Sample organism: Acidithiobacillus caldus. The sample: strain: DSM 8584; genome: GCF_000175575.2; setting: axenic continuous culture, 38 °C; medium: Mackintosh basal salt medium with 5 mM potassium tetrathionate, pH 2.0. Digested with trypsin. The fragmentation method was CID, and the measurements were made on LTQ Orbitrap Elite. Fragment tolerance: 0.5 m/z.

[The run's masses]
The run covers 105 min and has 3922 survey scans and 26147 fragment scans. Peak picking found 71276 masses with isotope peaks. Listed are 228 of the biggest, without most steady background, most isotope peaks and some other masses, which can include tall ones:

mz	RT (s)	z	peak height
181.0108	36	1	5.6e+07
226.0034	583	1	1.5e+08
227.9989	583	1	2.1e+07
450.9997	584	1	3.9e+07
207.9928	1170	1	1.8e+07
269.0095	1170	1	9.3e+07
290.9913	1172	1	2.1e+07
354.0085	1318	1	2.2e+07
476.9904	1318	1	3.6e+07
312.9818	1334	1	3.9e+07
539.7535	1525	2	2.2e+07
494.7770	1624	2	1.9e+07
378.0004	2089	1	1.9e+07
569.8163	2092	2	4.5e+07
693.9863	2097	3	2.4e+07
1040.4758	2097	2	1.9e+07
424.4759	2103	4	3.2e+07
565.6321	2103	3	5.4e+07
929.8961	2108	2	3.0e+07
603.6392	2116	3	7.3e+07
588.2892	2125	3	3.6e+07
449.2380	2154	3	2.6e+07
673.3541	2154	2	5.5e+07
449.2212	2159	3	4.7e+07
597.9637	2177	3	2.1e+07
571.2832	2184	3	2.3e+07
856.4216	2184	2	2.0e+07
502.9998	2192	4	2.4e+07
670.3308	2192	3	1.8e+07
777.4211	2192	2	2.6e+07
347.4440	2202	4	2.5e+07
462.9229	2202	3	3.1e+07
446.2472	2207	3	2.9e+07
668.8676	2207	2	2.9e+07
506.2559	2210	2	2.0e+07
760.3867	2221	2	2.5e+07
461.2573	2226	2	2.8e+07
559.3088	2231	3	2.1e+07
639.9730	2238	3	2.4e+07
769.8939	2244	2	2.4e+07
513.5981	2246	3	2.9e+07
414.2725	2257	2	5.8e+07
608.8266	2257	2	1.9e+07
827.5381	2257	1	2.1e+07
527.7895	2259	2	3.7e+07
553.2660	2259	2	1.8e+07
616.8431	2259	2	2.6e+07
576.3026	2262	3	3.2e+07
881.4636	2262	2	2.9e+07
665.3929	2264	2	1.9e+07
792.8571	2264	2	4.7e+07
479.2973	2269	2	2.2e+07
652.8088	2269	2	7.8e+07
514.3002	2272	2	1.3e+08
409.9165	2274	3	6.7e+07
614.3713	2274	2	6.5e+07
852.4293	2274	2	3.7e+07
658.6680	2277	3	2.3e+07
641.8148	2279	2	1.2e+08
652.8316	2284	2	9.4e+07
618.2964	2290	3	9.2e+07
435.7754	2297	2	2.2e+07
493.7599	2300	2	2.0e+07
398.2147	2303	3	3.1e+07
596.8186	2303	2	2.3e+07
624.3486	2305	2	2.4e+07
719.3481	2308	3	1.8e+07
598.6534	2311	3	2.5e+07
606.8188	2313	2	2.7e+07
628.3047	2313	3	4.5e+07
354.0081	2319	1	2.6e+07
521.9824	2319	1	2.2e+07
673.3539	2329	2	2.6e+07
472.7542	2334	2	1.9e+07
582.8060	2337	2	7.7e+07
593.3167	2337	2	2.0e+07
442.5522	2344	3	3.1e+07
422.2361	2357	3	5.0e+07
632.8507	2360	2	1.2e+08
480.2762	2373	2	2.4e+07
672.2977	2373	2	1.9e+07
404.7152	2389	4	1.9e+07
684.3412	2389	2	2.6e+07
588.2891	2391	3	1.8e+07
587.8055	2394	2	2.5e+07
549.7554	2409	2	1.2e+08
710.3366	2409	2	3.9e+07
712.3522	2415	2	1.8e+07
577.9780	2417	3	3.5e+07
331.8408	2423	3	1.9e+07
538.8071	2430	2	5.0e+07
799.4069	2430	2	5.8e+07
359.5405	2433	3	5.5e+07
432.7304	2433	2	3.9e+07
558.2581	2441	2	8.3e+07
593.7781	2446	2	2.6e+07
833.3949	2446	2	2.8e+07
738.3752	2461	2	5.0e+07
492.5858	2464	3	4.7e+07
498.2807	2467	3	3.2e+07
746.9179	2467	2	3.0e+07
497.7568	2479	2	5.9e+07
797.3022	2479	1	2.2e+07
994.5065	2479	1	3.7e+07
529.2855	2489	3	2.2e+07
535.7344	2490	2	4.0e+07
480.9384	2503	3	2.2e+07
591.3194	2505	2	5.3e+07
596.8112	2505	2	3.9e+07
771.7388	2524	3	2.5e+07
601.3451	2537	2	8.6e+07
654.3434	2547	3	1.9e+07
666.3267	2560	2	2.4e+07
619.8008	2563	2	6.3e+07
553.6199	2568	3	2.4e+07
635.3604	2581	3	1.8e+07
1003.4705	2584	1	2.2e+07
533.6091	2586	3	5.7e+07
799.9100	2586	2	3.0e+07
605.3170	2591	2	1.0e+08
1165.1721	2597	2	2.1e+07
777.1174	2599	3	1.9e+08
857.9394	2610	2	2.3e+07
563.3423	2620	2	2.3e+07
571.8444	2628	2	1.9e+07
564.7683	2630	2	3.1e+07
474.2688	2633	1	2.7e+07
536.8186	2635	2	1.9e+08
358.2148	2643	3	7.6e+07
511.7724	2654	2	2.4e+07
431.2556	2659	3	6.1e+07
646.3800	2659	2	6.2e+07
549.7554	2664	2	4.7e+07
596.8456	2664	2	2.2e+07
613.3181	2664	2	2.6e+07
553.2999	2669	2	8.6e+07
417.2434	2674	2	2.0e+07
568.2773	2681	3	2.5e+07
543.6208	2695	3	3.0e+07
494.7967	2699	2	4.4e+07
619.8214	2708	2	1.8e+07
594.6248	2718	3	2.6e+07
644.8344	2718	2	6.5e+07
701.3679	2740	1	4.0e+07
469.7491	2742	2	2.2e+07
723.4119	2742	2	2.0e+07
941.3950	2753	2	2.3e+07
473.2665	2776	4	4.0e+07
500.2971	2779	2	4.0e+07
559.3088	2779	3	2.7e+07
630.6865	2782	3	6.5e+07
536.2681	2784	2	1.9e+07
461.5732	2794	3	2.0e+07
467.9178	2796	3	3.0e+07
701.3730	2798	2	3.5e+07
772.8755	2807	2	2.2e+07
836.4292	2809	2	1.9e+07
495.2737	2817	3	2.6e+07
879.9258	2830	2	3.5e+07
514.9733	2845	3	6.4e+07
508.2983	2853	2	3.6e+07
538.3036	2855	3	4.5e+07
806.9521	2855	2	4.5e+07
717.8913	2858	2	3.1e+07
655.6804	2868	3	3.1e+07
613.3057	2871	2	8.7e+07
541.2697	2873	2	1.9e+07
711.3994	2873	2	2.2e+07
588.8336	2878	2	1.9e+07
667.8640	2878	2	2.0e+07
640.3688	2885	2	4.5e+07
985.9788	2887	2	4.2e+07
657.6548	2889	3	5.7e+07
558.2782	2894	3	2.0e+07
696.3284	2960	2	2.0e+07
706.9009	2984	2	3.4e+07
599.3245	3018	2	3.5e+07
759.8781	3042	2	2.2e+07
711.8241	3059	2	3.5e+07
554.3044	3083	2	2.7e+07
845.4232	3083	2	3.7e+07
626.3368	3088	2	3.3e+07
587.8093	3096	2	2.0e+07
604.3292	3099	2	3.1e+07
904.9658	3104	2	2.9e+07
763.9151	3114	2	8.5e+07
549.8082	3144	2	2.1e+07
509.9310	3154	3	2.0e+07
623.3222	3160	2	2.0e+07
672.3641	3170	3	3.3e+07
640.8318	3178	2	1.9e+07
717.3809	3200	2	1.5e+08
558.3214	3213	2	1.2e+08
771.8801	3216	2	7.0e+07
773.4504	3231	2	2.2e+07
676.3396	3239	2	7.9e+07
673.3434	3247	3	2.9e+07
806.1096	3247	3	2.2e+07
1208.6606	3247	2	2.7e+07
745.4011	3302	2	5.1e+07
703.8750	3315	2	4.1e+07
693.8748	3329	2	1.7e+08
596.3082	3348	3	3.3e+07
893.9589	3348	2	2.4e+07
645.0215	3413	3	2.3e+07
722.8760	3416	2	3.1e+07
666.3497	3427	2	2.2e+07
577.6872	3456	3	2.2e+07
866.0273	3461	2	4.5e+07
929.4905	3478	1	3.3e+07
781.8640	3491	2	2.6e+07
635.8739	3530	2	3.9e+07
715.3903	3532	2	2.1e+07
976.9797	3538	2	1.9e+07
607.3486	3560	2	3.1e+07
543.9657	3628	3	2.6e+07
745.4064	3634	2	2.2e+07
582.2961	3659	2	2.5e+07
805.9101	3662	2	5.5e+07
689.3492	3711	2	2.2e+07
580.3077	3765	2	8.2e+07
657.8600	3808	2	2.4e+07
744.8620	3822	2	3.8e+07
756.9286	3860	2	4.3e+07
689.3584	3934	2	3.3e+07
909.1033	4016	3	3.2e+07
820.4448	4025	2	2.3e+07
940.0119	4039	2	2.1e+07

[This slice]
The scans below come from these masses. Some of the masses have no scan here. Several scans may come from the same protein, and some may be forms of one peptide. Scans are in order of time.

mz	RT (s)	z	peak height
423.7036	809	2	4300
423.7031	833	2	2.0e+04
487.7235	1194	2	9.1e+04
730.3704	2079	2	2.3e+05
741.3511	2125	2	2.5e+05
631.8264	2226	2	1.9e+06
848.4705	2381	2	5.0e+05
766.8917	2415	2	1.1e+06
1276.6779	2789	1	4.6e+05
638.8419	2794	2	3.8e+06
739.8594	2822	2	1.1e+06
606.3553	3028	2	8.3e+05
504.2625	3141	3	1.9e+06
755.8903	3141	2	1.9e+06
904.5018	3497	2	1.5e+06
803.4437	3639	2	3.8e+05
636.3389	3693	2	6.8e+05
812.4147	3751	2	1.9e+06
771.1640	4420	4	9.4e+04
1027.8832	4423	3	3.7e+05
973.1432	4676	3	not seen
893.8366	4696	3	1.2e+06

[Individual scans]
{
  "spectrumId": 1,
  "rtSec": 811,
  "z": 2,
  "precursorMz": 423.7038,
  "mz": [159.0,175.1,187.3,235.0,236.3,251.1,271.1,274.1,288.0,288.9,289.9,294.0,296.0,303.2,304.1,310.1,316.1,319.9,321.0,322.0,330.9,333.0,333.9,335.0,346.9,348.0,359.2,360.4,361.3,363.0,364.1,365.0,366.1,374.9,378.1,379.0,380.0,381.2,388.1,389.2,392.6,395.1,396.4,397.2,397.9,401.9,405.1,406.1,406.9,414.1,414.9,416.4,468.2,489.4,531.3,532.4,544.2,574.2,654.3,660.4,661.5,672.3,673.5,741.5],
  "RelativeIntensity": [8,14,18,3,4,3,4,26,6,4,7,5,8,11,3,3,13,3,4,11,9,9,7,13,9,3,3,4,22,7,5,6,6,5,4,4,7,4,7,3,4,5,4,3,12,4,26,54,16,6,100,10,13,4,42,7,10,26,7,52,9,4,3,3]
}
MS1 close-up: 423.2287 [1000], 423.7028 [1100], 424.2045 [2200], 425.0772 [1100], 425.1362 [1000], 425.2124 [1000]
Assignment: DAEDIQR
Match confidence: 98%
Fragment matches: y1+ (175.1) | y2+ (303.2) | y3+ (416.4) | y4+ (531.3) | y5+ (660.4) | y5++ (330.9) | b3+ (316.1) | b5+ (544.2) | b6+ (672.3) | b6-H2O+ (654.3) | a2+ (159.0) | prec-H2O++ (414.9) | y4+ 13C (532.4) | y5+ 13C (661.5)

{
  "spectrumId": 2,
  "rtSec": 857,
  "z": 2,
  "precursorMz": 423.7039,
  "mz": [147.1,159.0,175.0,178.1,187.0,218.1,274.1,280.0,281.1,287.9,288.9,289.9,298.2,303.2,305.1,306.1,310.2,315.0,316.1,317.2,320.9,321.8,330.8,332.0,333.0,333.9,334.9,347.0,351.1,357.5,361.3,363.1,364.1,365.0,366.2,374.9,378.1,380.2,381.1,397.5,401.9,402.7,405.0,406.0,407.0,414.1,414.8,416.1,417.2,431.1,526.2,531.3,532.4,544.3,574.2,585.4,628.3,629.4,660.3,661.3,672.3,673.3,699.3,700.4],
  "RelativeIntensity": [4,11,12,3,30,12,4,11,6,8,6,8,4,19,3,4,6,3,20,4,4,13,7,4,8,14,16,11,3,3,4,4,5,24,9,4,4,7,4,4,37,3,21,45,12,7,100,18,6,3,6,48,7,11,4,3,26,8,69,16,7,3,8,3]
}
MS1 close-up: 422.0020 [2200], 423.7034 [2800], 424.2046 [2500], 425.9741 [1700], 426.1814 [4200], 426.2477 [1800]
Same precursor as scan 1. The peaks in common include scan 1's b3+, b5+, b6+, y1+, y2+, y3+, y4+ and y5+.
Assignment: DAEDIQR
Match confidence: 99%
Fragment matches: y1+ (175.0) | y2+ (303.2) | y3+ (416.1) | y4+ (531.3) | y5+ (660.3) | b2+ (187.0) | b3+ (316.1) | b4+ (431.1) | b5+ (544.3) | b6+ (672.3) | b5-H2O+ (526.2) | a2+ (159.0) | prec-H2O++ (414.8) | y3+ 13C (417.2) | y4+ 13C (532.4) | y5+ 13C (661.3) | b6+ 13C (673.3)

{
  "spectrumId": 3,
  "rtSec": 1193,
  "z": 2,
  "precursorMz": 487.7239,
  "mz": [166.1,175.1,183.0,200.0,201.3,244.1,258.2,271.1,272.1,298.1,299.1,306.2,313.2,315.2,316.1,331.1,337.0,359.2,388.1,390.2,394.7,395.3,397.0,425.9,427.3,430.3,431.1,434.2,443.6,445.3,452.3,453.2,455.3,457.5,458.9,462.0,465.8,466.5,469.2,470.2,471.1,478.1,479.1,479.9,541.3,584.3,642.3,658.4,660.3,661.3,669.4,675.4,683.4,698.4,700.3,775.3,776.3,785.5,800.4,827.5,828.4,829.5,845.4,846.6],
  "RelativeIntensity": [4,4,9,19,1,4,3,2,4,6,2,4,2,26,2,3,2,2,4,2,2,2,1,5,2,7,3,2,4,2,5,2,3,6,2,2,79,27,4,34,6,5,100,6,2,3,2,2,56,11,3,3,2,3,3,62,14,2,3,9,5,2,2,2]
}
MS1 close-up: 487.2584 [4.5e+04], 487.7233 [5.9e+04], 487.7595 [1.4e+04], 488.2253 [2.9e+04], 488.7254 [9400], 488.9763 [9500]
Assignment: AQDPEQMR
Match confidence: 99%
Fragment matches: y1+ (175.1) | y2+ (306.2) | y3+ (434.2) | y5+ (660.3) | y6+ (775.3) | y6++ (388.1) | y7++ (452.3) | b2+ (200.0) | b3+ (315.2) | b5+ (541.3) | b6+ (669.4) | b7+ (800.4) | b2-NH3+ (183.0) | b3-NH3+ (298.1) | prec-H2O++ (479.1) | y5+ 13C (661.3) | y6+ 13C (776.3)

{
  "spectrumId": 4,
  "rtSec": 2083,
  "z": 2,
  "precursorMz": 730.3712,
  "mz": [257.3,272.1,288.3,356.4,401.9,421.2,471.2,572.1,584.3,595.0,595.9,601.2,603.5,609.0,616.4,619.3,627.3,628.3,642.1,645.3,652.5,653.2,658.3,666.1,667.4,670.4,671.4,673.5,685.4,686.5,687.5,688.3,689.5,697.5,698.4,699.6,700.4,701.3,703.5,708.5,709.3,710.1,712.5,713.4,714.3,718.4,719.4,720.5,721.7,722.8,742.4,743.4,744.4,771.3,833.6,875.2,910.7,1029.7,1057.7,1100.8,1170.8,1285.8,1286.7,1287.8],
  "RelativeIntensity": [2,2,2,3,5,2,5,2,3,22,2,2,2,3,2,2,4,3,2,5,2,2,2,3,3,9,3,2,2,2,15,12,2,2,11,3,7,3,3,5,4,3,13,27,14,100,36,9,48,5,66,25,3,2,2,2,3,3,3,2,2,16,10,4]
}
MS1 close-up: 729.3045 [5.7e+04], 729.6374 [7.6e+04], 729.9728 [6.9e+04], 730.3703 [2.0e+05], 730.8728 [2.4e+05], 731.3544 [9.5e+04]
Assignment: AAEAAGRDPAFIDR
Match confidence: 99%
Fragment matches: y6+ (718.4) | y11++ (595.0) | b6+ (471.2) | b7+ (627.3) | b8+ (742.4) | b13+ (1285.8) | y6-H2O+ (700.4) | prec-H2O++ (721.7) | y6+ 13C (719.4) | b8+ 13C (743.4) | b13+ 13C (1286.7)

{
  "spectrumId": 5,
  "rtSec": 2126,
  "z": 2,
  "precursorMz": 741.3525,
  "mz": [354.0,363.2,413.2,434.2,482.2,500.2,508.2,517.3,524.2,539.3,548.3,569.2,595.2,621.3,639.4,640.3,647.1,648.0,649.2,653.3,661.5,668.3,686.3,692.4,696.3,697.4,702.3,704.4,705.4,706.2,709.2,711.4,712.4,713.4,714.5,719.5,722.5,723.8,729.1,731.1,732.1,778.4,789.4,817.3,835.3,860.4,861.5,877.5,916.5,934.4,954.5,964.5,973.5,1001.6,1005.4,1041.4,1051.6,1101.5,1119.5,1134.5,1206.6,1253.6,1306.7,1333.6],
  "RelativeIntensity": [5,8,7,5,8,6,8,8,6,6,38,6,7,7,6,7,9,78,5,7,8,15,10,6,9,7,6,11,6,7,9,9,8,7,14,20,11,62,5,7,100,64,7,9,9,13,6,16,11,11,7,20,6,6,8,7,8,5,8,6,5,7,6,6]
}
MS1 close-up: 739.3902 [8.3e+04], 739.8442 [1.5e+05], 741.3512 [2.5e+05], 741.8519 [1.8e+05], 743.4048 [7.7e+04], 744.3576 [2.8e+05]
Assignment: EVDSSSVMVNASTR
Match confidence: 99%
Fragment matches: y3+ (363.2) | y4+ (434.2) | y5+ (548.3) | y7+ (778.4) | y8+ (877.5) | y9+ (964.5) | y10+ (1051.6) | y12+ (1253.6) | b7+ (704.4) | b8+ (835.3) | b9+ (934.4) | b11+ (1119.5) | b12+ (1206.6) | y8-NH3+ (860.4) | b4-H2O+ (413.2) | b5-H2O+ (500.2) | b7-H2O+ (686.3) | b8-H2O+ (817.3) | b9-H2O+ (916.5) | b11-H2O+ (1101.5) | prec-H2O++ (732.1) | b7+ 13C (705.4) | y8-NH3+ 13C (861.5)

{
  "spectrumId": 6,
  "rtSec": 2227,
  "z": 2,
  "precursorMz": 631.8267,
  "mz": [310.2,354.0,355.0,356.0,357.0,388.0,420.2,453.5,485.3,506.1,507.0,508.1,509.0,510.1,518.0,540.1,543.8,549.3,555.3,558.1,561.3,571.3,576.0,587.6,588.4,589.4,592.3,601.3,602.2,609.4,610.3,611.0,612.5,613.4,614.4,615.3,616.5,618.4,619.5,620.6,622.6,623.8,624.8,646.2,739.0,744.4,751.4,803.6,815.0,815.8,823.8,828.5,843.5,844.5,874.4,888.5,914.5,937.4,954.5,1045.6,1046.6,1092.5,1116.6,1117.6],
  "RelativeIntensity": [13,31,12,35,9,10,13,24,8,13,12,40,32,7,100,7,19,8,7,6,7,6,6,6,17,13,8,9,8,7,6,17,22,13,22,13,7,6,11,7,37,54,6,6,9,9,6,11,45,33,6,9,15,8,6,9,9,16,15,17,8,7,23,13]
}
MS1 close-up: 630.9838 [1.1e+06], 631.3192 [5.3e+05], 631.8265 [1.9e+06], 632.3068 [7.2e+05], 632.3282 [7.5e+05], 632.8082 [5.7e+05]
Assignment: LDESRIEAMAK
Match confidence: 99%
Fragment matches: y4+ (420.2) | y5+ (549.3) | y8++ (453.5) | y9++ (518.0) | b5+ (601.3) | b7+ (843.5) | b8+ (914.5) | b9+ (1045.6) | b10+ (1116.6) | y8-NH3+ (888.5) | prec-H2O++ (622.6) | prec-NH3++ (623.8) | b7+ 13C (844.5) | b9+ 13C (1046.6) | b10+ 13C (1117.6)

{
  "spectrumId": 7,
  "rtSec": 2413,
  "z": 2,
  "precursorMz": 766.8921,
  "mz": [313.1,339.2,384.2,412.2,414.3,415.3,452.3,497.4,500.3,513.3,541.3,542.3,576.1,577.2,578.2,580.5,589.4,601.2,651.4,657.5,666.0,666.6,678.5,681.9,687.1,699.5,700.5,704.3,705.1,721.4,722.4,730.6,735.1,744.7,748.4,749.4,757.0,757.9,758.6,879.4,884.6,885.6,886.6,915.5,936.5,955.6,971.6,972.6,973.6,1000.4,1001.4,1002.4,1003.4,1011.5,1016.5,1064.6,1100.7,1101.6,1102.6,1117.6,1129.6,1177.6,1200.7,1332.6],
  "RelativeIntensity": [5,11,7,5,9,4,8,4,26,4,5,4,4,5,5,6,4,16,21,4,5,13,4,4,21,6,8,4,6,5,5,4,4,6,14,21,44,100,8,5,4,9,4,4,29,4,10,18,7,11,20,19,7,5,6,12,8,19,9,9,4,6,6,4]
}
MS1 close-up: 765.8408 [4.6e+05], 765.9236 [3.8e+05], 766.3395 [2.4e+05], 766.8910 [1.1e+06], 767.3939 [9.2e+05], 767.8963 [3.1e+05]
Assignment: QQVLQGDYTPEVR
Match confidence: 99%
Fragment matches: y4+ (500.3) | y5+ (601.2) | y7+ (879.4) | y8+ (936.5) | y9+ (1064.6) | y10+ (1177.6) | y10++ (589.4) | b3-NH3+ (339.2) | b4-NH3+ (452.3) | b8-NH3+ (915.5) | b9-NH3+ (1016.5) | prec-H2O++ (757.9)

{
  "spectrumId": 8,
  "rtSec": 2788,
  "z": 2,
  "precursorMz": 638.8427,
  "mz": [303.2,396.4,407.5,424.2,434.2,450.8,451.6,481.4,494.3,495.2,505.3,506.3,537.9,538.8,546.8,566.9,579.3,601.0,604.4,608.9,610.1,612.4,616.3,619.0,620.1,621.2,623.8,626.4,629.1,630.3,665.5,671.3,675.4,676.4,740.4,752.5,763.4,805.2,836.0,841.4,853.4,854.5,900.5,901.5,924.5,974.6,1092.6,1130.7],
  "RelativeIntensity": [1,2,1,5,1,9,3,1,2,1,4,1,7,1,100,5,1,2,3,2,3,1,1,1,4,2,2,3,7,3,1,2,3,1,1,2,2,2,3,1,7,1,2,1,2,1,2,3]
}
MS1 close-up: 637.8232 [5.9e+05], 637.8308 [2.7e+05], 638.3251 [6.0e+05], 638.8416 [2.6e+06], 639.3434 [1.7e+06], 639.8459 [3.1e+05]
Assignment: ALPAAGMQFSGVK
Match confidence: 99%
Fragment matches: y8+ (853.4) | y11+ (1092.6) | y11++ (546.8) | b5+ (424.2) | b12+ (1130.7) | y11-H2O++ (537.9) | y8+ 13C (854.5)

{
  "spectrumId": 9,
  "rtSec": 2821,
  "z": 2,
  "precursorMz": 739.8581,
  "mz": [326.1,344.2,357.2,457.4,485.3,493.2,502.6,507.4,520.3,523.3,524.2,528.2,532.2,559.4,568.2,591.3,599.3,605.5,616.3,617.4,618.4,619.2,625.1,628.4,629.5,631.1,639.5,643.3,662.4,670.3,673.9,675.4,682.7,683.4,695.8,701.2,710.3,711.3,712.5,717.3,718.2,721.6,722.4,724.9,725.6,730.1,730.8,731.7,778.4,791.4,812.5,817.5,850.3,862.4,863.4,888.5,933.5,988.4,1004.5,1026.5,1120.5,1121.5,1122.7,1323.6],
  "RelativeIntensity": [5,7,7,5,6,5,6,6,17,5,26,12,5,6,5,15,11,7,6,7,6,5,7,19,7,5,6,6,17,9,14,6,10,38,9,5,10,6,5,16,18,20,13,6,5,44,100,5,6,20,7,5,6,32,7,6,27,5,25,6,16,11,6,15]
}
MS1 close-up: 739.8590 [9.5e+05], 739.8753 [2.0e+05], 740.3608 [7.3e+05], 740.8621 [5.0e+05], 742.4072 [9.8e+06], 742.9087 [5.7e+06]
Assignment: ETMLAAAEAAGHGLH
Match confidence: 99%
Fragment matches: y3+ (326.1) | y5+ (520.3) | y6+ (591.3) | y7+ (662.4) | y8+ (791.4) | y9+ (862.4) | y10+ (933.5) | y11+ (1004.5) | y12++ (559.4) | y14++ (675.4) | b6+ (617.4) | b8+ (817.5) | b9+ (888.5) | b14+ (1323.6) | b3-H2O+ (344.2) | b5-H2O+ (528.2) | b6-H2O+ (599.3) | b7-H2O+ (670.3) | prec-H2O++ (730.8) | y9+ 13C (863.4)

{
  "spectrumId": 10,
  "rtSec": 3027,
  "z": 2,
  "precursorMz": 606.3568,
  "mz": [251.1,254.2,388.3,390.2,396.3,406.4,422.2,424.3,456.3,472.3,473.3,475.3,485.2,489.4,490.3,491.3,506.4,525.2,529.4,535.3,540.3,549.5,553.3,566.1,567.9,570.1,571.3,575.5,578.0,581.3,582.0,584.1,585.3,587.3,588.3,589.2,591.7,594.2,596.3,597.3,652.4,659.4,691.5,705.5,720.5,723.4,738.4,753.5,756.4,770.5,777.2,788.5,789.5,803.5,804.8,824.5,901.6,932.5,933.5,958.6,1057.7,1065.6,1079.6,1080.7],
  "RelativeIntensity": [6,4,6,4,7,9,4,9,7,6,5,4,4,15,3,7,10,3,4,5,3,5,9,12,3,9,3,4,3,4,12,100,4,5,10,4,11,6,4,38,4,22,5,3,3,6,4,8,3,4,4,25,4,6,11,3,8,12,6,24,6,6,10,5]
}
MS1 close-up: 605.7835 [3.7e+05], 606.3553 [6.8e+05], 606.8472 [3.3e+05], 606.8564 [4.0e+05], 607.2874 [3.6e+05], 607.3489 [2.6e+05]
Assignment: GPVGLEGLTLQK
Match confidence: 99%
Fragment matches: y3+ (388.3) | y4+ (489.4) | y6+ (659.4) | y7+ (788.5) | y8+ (901.6) | y9+ (958.6) | y10+ (1057.7) | y10++ (529.4) | b3+ (254.2) | b5+ (424.3) | b6+ (553.3) | b8+ (723.4) | b9+ (824.5) | b11+ (1065.6) | y4-NH3+ (472.3) | y7-H2O+ (770.5) | b5-H2O+ (406.4) | b6-H2O+ (535.3) | b8-H2O+ (705.5) | a5+ (396.3) | prec-H2O++ (597.3) | y4+ 13C (490.3) | y7+ 13C (789.5)

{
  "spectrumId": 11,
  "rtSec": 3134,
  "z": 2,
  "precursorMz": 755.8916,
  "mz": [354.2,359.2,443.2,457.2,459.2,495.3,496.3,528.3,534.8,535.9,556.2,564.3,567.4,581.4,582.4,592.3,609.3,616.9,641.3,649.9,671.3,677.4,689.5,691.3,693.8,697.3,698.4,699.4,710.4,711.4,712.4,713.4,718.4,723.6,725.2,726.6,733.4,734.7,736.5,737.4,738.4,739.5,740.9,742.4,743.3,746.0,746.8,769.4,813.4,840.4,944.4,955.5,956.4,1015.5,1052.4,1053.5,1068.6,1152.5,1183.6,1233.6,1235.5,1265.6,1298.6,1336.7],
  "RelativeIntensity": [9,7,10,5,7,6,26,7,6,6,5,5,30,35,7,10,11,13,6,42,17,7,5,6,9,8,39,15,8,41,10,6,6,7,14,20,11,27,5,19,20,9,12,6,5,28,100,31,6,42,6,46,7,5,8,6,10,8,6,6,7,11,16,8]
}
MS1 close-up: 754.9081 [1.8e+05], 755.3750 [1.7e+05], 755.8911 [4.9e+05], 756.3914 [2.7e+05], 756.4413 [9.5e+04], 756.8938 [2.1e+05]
Assignment: IVDDLDAAMAHIAR
Match confidence: 99%
Fragment matches: y3+ (359.2) | y4+ (496.3) | y5+ (567.4) | y6+ (698.4) | y7+ (769.4) | y8+ (840.4) | y9+ (955.5) | y10+ (1068.6) | y10++ (534.8) | y11+ (1183.6) | y11++ (592.3) | y12+ (1298.6) | y12++ (649.9) | b4+ (443.2) | b5+ (556.2) | b6+ (671.3) | b7+ (742.4) | b8+ (813.4) | b9+ (944.4) | b10+ (1015.5) | b11+ (1152.5) | b12+ (1265.6) | b13+ (1336.7) | a5+ (528.3) | prec-H2O++ (746.8) | y9+ 13C (956.4)

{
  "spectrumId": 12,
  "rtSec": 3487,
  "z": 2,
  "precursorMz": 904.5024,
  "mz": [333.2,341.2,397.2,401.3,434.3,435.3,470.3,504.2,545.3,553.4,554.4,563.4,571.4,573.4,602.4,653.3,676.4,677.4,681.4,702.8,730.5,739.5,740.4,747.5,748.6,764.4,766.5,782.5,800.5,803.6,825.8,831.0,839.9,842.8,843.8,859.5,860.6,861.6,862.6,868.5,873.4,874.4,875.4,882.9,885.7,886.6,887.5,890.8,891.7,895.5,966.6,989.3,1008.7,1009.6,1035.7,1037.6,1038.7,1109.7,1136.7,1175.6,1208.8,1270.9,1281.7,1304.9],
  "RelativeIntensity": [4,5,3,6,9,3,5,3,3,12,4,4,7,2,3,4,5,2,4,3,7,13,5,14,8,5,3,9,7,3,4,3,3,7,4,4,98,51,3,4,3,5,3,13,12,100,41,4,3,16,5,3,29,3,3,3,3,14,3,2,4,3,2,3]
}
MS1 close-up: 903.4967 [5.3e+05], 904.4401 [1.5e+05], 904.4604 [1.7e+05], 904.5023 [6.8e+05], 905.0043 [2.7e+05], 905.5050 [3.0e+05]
Assignment: IATGEQVTPPQLVDALR
Match confidence: 45%
Fragment matches: y5+ (573.4) | y9+ (1008.7) | y10+ (1109.7) | y11+ (1208.8) | b8+ (800.5) | y3-H2O+ (341.2) | b7-H2O+ (681.4) | b8-H2O+ (782.5) | a10+ (966.6) | prec-H2O++ (895.5) | y9+ 13C (1009.6)

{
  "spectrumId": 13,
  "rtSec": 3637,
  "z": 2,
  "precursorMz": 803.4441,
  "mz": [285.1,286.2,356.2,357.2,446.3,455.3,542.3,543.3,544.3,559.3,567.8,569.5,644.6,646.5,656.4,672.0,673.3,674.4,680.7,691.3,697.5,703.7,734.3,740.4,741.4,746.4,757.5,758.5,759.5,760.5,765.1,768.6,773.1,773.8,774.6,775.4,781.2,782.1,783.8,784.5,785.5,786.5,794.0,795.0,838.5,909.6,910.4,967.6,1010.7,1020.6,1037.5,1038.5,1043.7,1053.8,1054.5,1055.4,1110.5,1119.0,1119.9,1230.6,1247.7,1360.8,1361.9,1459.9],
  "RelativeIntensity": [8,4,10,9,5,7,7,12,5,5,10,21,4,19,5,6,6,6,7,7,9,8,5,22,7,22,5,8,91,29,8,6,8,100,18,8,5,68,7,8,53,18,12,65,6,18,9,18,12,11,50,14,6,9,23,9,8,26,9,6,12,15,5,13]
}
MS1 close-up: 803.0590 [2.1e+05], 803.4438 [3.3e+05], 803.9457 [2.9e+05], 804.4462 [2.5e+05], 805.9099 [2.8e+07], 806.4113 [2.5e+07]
Assignment: not identified

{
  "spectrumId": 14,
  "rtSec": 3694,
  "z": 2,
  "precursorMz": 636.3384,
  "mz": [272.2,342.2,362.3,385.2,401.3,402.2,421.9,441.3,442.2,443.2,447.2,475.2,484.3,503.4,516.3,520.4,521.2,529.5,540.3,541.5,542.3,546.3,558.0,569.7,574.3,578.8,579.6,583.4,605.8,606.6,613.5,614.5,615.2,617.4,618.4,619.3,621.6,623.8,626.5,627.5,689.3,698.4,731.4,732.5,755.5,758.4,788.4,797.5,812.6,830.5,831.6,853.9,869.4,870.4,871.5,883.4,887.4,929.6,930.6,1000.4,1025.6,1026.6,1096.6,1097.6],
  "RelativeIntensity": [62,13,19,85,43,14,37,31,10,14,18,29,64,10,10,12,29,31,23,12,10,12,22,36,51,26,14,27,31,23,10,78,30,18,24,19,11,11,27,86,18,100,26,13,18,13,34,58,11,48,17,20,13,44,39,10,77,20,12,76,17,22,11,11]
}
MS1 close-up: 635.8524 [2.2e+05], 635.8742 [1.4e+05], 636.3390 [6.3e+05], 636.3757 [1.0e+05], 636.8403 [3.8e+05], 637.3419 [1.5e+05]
Assignment: MDDLVDVVIPR
Match confidence: 99%
Fragment matches: y2+ (272.2) | y3+ (385.2) | y4+ (484.3) | y5+ (583.4) | y6+ (698.4) | y7+ (797.5) | y9+ (1025.6) | b4+ (475.2) | b5+ (574.3) | b6+ (689.3) | b7+ (788.4) | b8+ (887.4) | b9+ (1000.4) | b8-H2O+ (869.4) | a4+ (447.2) | a5+ (546.3) | prec-H2O++ (627.5)

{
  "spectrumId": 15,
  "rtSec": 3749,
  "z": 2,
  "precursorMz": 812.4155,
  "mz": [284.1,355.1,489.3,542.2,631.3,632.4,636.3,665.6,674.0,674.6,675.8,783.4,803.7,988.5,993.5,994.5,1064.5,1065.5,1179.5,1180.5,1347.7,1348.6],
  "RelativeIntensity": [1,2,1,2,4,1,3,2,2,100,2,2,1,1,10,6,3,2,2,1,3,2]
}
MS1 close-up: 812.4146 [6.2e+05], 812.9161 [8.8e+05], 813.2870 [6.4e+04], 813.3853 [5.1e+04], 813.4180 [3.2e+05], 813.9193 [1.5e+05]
Assignment: YLPADAPLFFQEGR
Match confidence: 99%
Fragment matches: y4+ (489.3) | y5+ (636.3) | y6+ (783.4) | y8+ (993.5) | y9+ (1064.5) | y12+ (1347.7) | y12++ (674.6) | b6+ (631.3) | b9+ (988.5) | y12-H2O++ (665.6) | b6+ 13C (632.4) | y8+ 13C (994.5) | y9+ 13C (1065.5) | y12+ 13C (1348.6)

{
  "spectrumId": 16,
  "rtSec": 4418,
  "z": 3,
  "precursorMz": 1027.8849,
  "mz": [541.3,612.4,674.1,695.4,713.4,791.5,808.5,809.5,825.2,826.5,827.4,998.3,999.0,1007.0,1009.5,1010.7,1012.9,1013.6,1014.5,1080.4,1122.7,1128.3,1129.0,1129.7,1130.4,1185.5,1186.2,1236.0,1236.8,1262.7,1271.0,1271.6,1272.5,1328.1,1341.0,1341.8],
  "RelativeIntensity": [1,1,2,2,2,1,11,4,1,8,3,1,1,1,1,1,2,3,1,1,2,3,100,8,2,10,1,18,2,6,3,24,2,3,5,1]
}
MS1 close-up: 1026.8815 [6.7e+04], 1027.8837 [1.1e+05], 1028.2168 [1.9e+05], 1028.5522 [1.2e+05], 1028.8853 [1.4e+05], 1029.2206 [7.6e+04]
Assignment: GLEQIATLPDPVGEISDLTYRPSGIQVGR
Match confidence: 90%
Fragment matches: y21++ (1129.0) | y22++ (1185.5) | y23++ (1236.0) | y24++ (1271.6) | y25++ (1328.1) | b8+ (826.5) | y19-H2O++ (1013.6) | b7-H2O+ (695.4) | b8-H2O+ (808.5) | b8+ 13C (827.4)

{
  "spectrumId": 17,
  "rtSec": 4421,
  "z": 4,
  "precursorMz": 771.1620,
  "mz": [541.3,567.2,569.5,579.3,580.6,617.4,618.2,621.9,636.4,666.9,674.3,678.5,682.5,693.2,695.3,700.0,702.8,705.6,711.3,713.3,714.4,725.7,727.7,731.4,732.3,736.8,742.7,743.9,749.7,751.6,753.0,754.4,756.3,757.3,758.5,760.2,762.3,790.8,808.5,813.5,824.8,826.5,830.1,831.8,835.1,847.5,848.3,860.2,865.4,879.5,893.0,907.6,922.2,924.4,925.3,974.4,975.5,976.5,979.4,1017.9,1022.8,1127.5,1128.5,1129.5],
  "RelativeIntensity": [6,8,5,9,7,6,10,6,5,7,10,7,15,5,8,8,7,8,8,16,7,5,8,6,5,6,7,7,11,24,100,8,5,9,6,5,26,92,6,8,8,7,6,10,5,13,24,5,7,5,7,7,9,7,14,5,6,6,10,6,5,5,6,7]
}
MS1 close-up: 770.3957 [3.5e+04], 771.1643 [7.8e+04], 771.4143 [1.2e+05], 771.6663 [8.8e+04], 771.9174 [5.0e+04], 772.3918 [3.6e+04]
Assignment: GLEQIATLPDPVGEISDLTYRPSGIQVGR
Match confidence: 90%
Fragment matches: y8+ (813.5) | y15++ (831.8) | y21+++ (753.0) | y22+++ (790.8) | b5+ (541.3) | b7+ (713.3) | b8+ (826.5) | b14++ (711.3) | b18++ (925.3) | b7-H2O+ (695.3) | b8-H2O+ (808.5) | b7+ 13C (714.4)

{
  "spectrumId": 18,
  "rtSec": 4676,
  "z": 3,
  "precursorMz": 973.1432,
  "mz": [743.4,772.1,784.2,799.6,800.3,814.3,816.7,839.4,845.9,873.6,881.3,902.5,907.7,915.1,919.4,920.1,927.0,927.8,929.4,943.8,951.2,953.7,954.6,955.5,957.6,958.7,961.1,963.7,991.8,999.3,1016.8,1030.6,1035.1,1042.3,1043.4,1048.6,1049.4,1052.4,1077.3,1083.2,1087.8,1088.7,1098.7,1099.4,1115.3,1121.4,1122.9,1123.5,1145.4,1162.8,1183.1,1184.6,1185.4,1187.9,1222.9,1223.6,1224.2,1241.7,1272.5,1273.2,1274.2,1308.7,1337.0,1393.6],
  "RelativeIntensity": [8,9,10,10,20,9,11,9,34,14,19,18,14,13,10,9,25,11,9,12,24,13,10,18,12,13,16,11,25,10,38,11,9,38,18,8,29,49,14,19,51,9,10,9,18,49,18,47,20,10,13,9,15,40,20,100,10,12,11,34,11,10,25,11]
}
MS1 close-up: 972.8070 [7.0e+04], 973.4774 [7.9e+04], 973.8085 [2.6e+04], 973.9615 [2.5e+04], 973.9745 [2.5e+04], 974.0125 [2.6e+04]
Assignment: LMGAVAEAAATDFAADLESQ(+0.98)DPQRPWR
Match confidence: 60%
Could also be: LMGAVAEAAATDFAADLESQDPQRPWR picked at isotope +1 [20%]; LMGAVAEAAATDFAADLESQDPQ(+0.98)RPWR [10%]
A deamidated peptide is hard to tell from a heavier isotope of the unmodified one.
Fragment matches (best match): y6+ (839.4) | y17++ (1016.8) | y18++ (1052.4) | y19++ (1087.8) | y20++ (1123.5) | y21++ (1187.9) | y22++ (1223.6) | y23++ (1273.2) | y24++ (1308.7) | b8+ (743.4) | b9+ (814.3)

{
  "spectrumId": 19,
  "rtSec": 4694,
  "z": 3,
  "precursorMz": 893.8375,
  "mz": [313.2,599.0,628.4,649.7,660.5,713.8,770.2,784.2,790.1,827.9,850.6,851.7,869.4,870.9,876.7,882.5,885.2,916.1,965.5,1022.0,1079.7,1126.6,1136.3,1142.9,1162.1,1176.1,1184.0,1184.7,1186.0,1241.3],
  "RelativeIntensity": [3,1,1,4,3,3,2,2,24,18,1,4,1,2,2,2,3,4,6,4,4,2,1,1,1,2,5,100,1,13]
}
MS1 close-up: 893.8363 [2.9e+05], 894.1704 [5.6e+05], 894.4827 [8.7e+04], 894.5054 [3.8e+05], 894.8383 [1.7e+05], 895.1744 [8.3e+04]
Assignment: AQLPLDLVQYLQTPDREAVGALIR
Match confidence: 90%
Fragment matches: y12++ (649.7) | y15++ (851.7) | y17++ (965.5) | y18++ (1022.0) | y21++ (1184.0) | y21+++ (790.1) | y22+++ (827.9) | b3+ (313.2) | y20-H2O++ (1126.6)

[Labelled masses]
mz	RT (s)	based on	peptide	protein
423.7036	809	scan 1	DAEDIQR	proA
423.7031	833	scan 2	DAEDIQR	proA
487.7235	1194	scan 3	AQDPEQMR	Uncharacterized protein (A0A1E7YNH0)
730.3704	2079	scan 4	AAEAAGRDPAFIDR	proA
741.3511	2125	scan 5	EVDSSSVMVNASTR	proA
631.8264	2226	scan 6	LDESRIEAMAK	proA
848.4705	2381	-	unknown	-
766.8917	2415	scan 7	QQVLQGDYTPEVR	Uncharacterized protein (A0A1E7YNH0)
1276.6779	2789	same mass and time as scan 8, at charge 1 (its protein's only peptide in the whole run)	ALPAAGMQFSGVK	Lipoprotein (A0A1E7YXS7) (rests on one peptide)
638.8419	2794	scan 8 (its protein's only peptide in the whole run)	ALPAAGMQFSGVK	Lipoprotein (A0A1E7YXS7) (rests on one peptide)
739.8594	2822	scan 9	ETMLAAAEAAGHGLH	Uncharacterized protein (A0A1E7YNH0)
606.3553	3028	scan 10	GPVGLEGLTLQK	proA
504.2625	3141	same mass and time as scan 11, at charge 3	IVDDLDAAMAHIAR	proA
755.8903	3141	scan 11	IVDDLDAAMAHIAR	proA
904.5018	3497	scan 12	IATGEQVTPPQLVDALR (only a guess)	Uncharacterized protein (A0A1E7YNH0), if the peptide is right
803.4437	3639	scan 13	unknown	-
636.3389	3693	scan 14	MDDLVDVVIPR	proA
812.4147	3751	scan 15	YLPADAPLFFQEGR	Uncharacterized protein (A0A1E7YNH0)
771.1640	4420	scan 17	GLEQIATLPDPVGEISDLTYRPSGIQVGR	proA
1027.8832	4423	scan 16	GLEQIATLPDPVGEISDLTYRPSGIQVGR	proA
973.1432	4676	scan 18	LMGAVAEAAATDFAADLESQ(+0.98)DPQRPWR (uncertain)	Uncharacterized protein (A0A1E7YNH0)
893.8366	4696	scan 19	AQLPLDLVQYLQTPDREAVGALIR	proA

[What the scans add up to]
- Scans 1, 2, 4, 5, 6, 10, 11, 14, 16, 17 and 19: 9 peptides of Gamma-glutamyl phosphate reductase (proA, A0A1E7YMQ7). These scans cover residues 45-51, 59-72, 75-114, 173-207, 325-338, 361-374 and 398-409 of its 420 residues.
- Scans 3, 7, 9, 15 and 18: 5 peptides of Uncharacterized protein (BAE27_05795, A0A1E7YNH0). These scans cover residues 145-171, 184-191 and 200-241 of its 241 residues. Scan 12 may belong here too.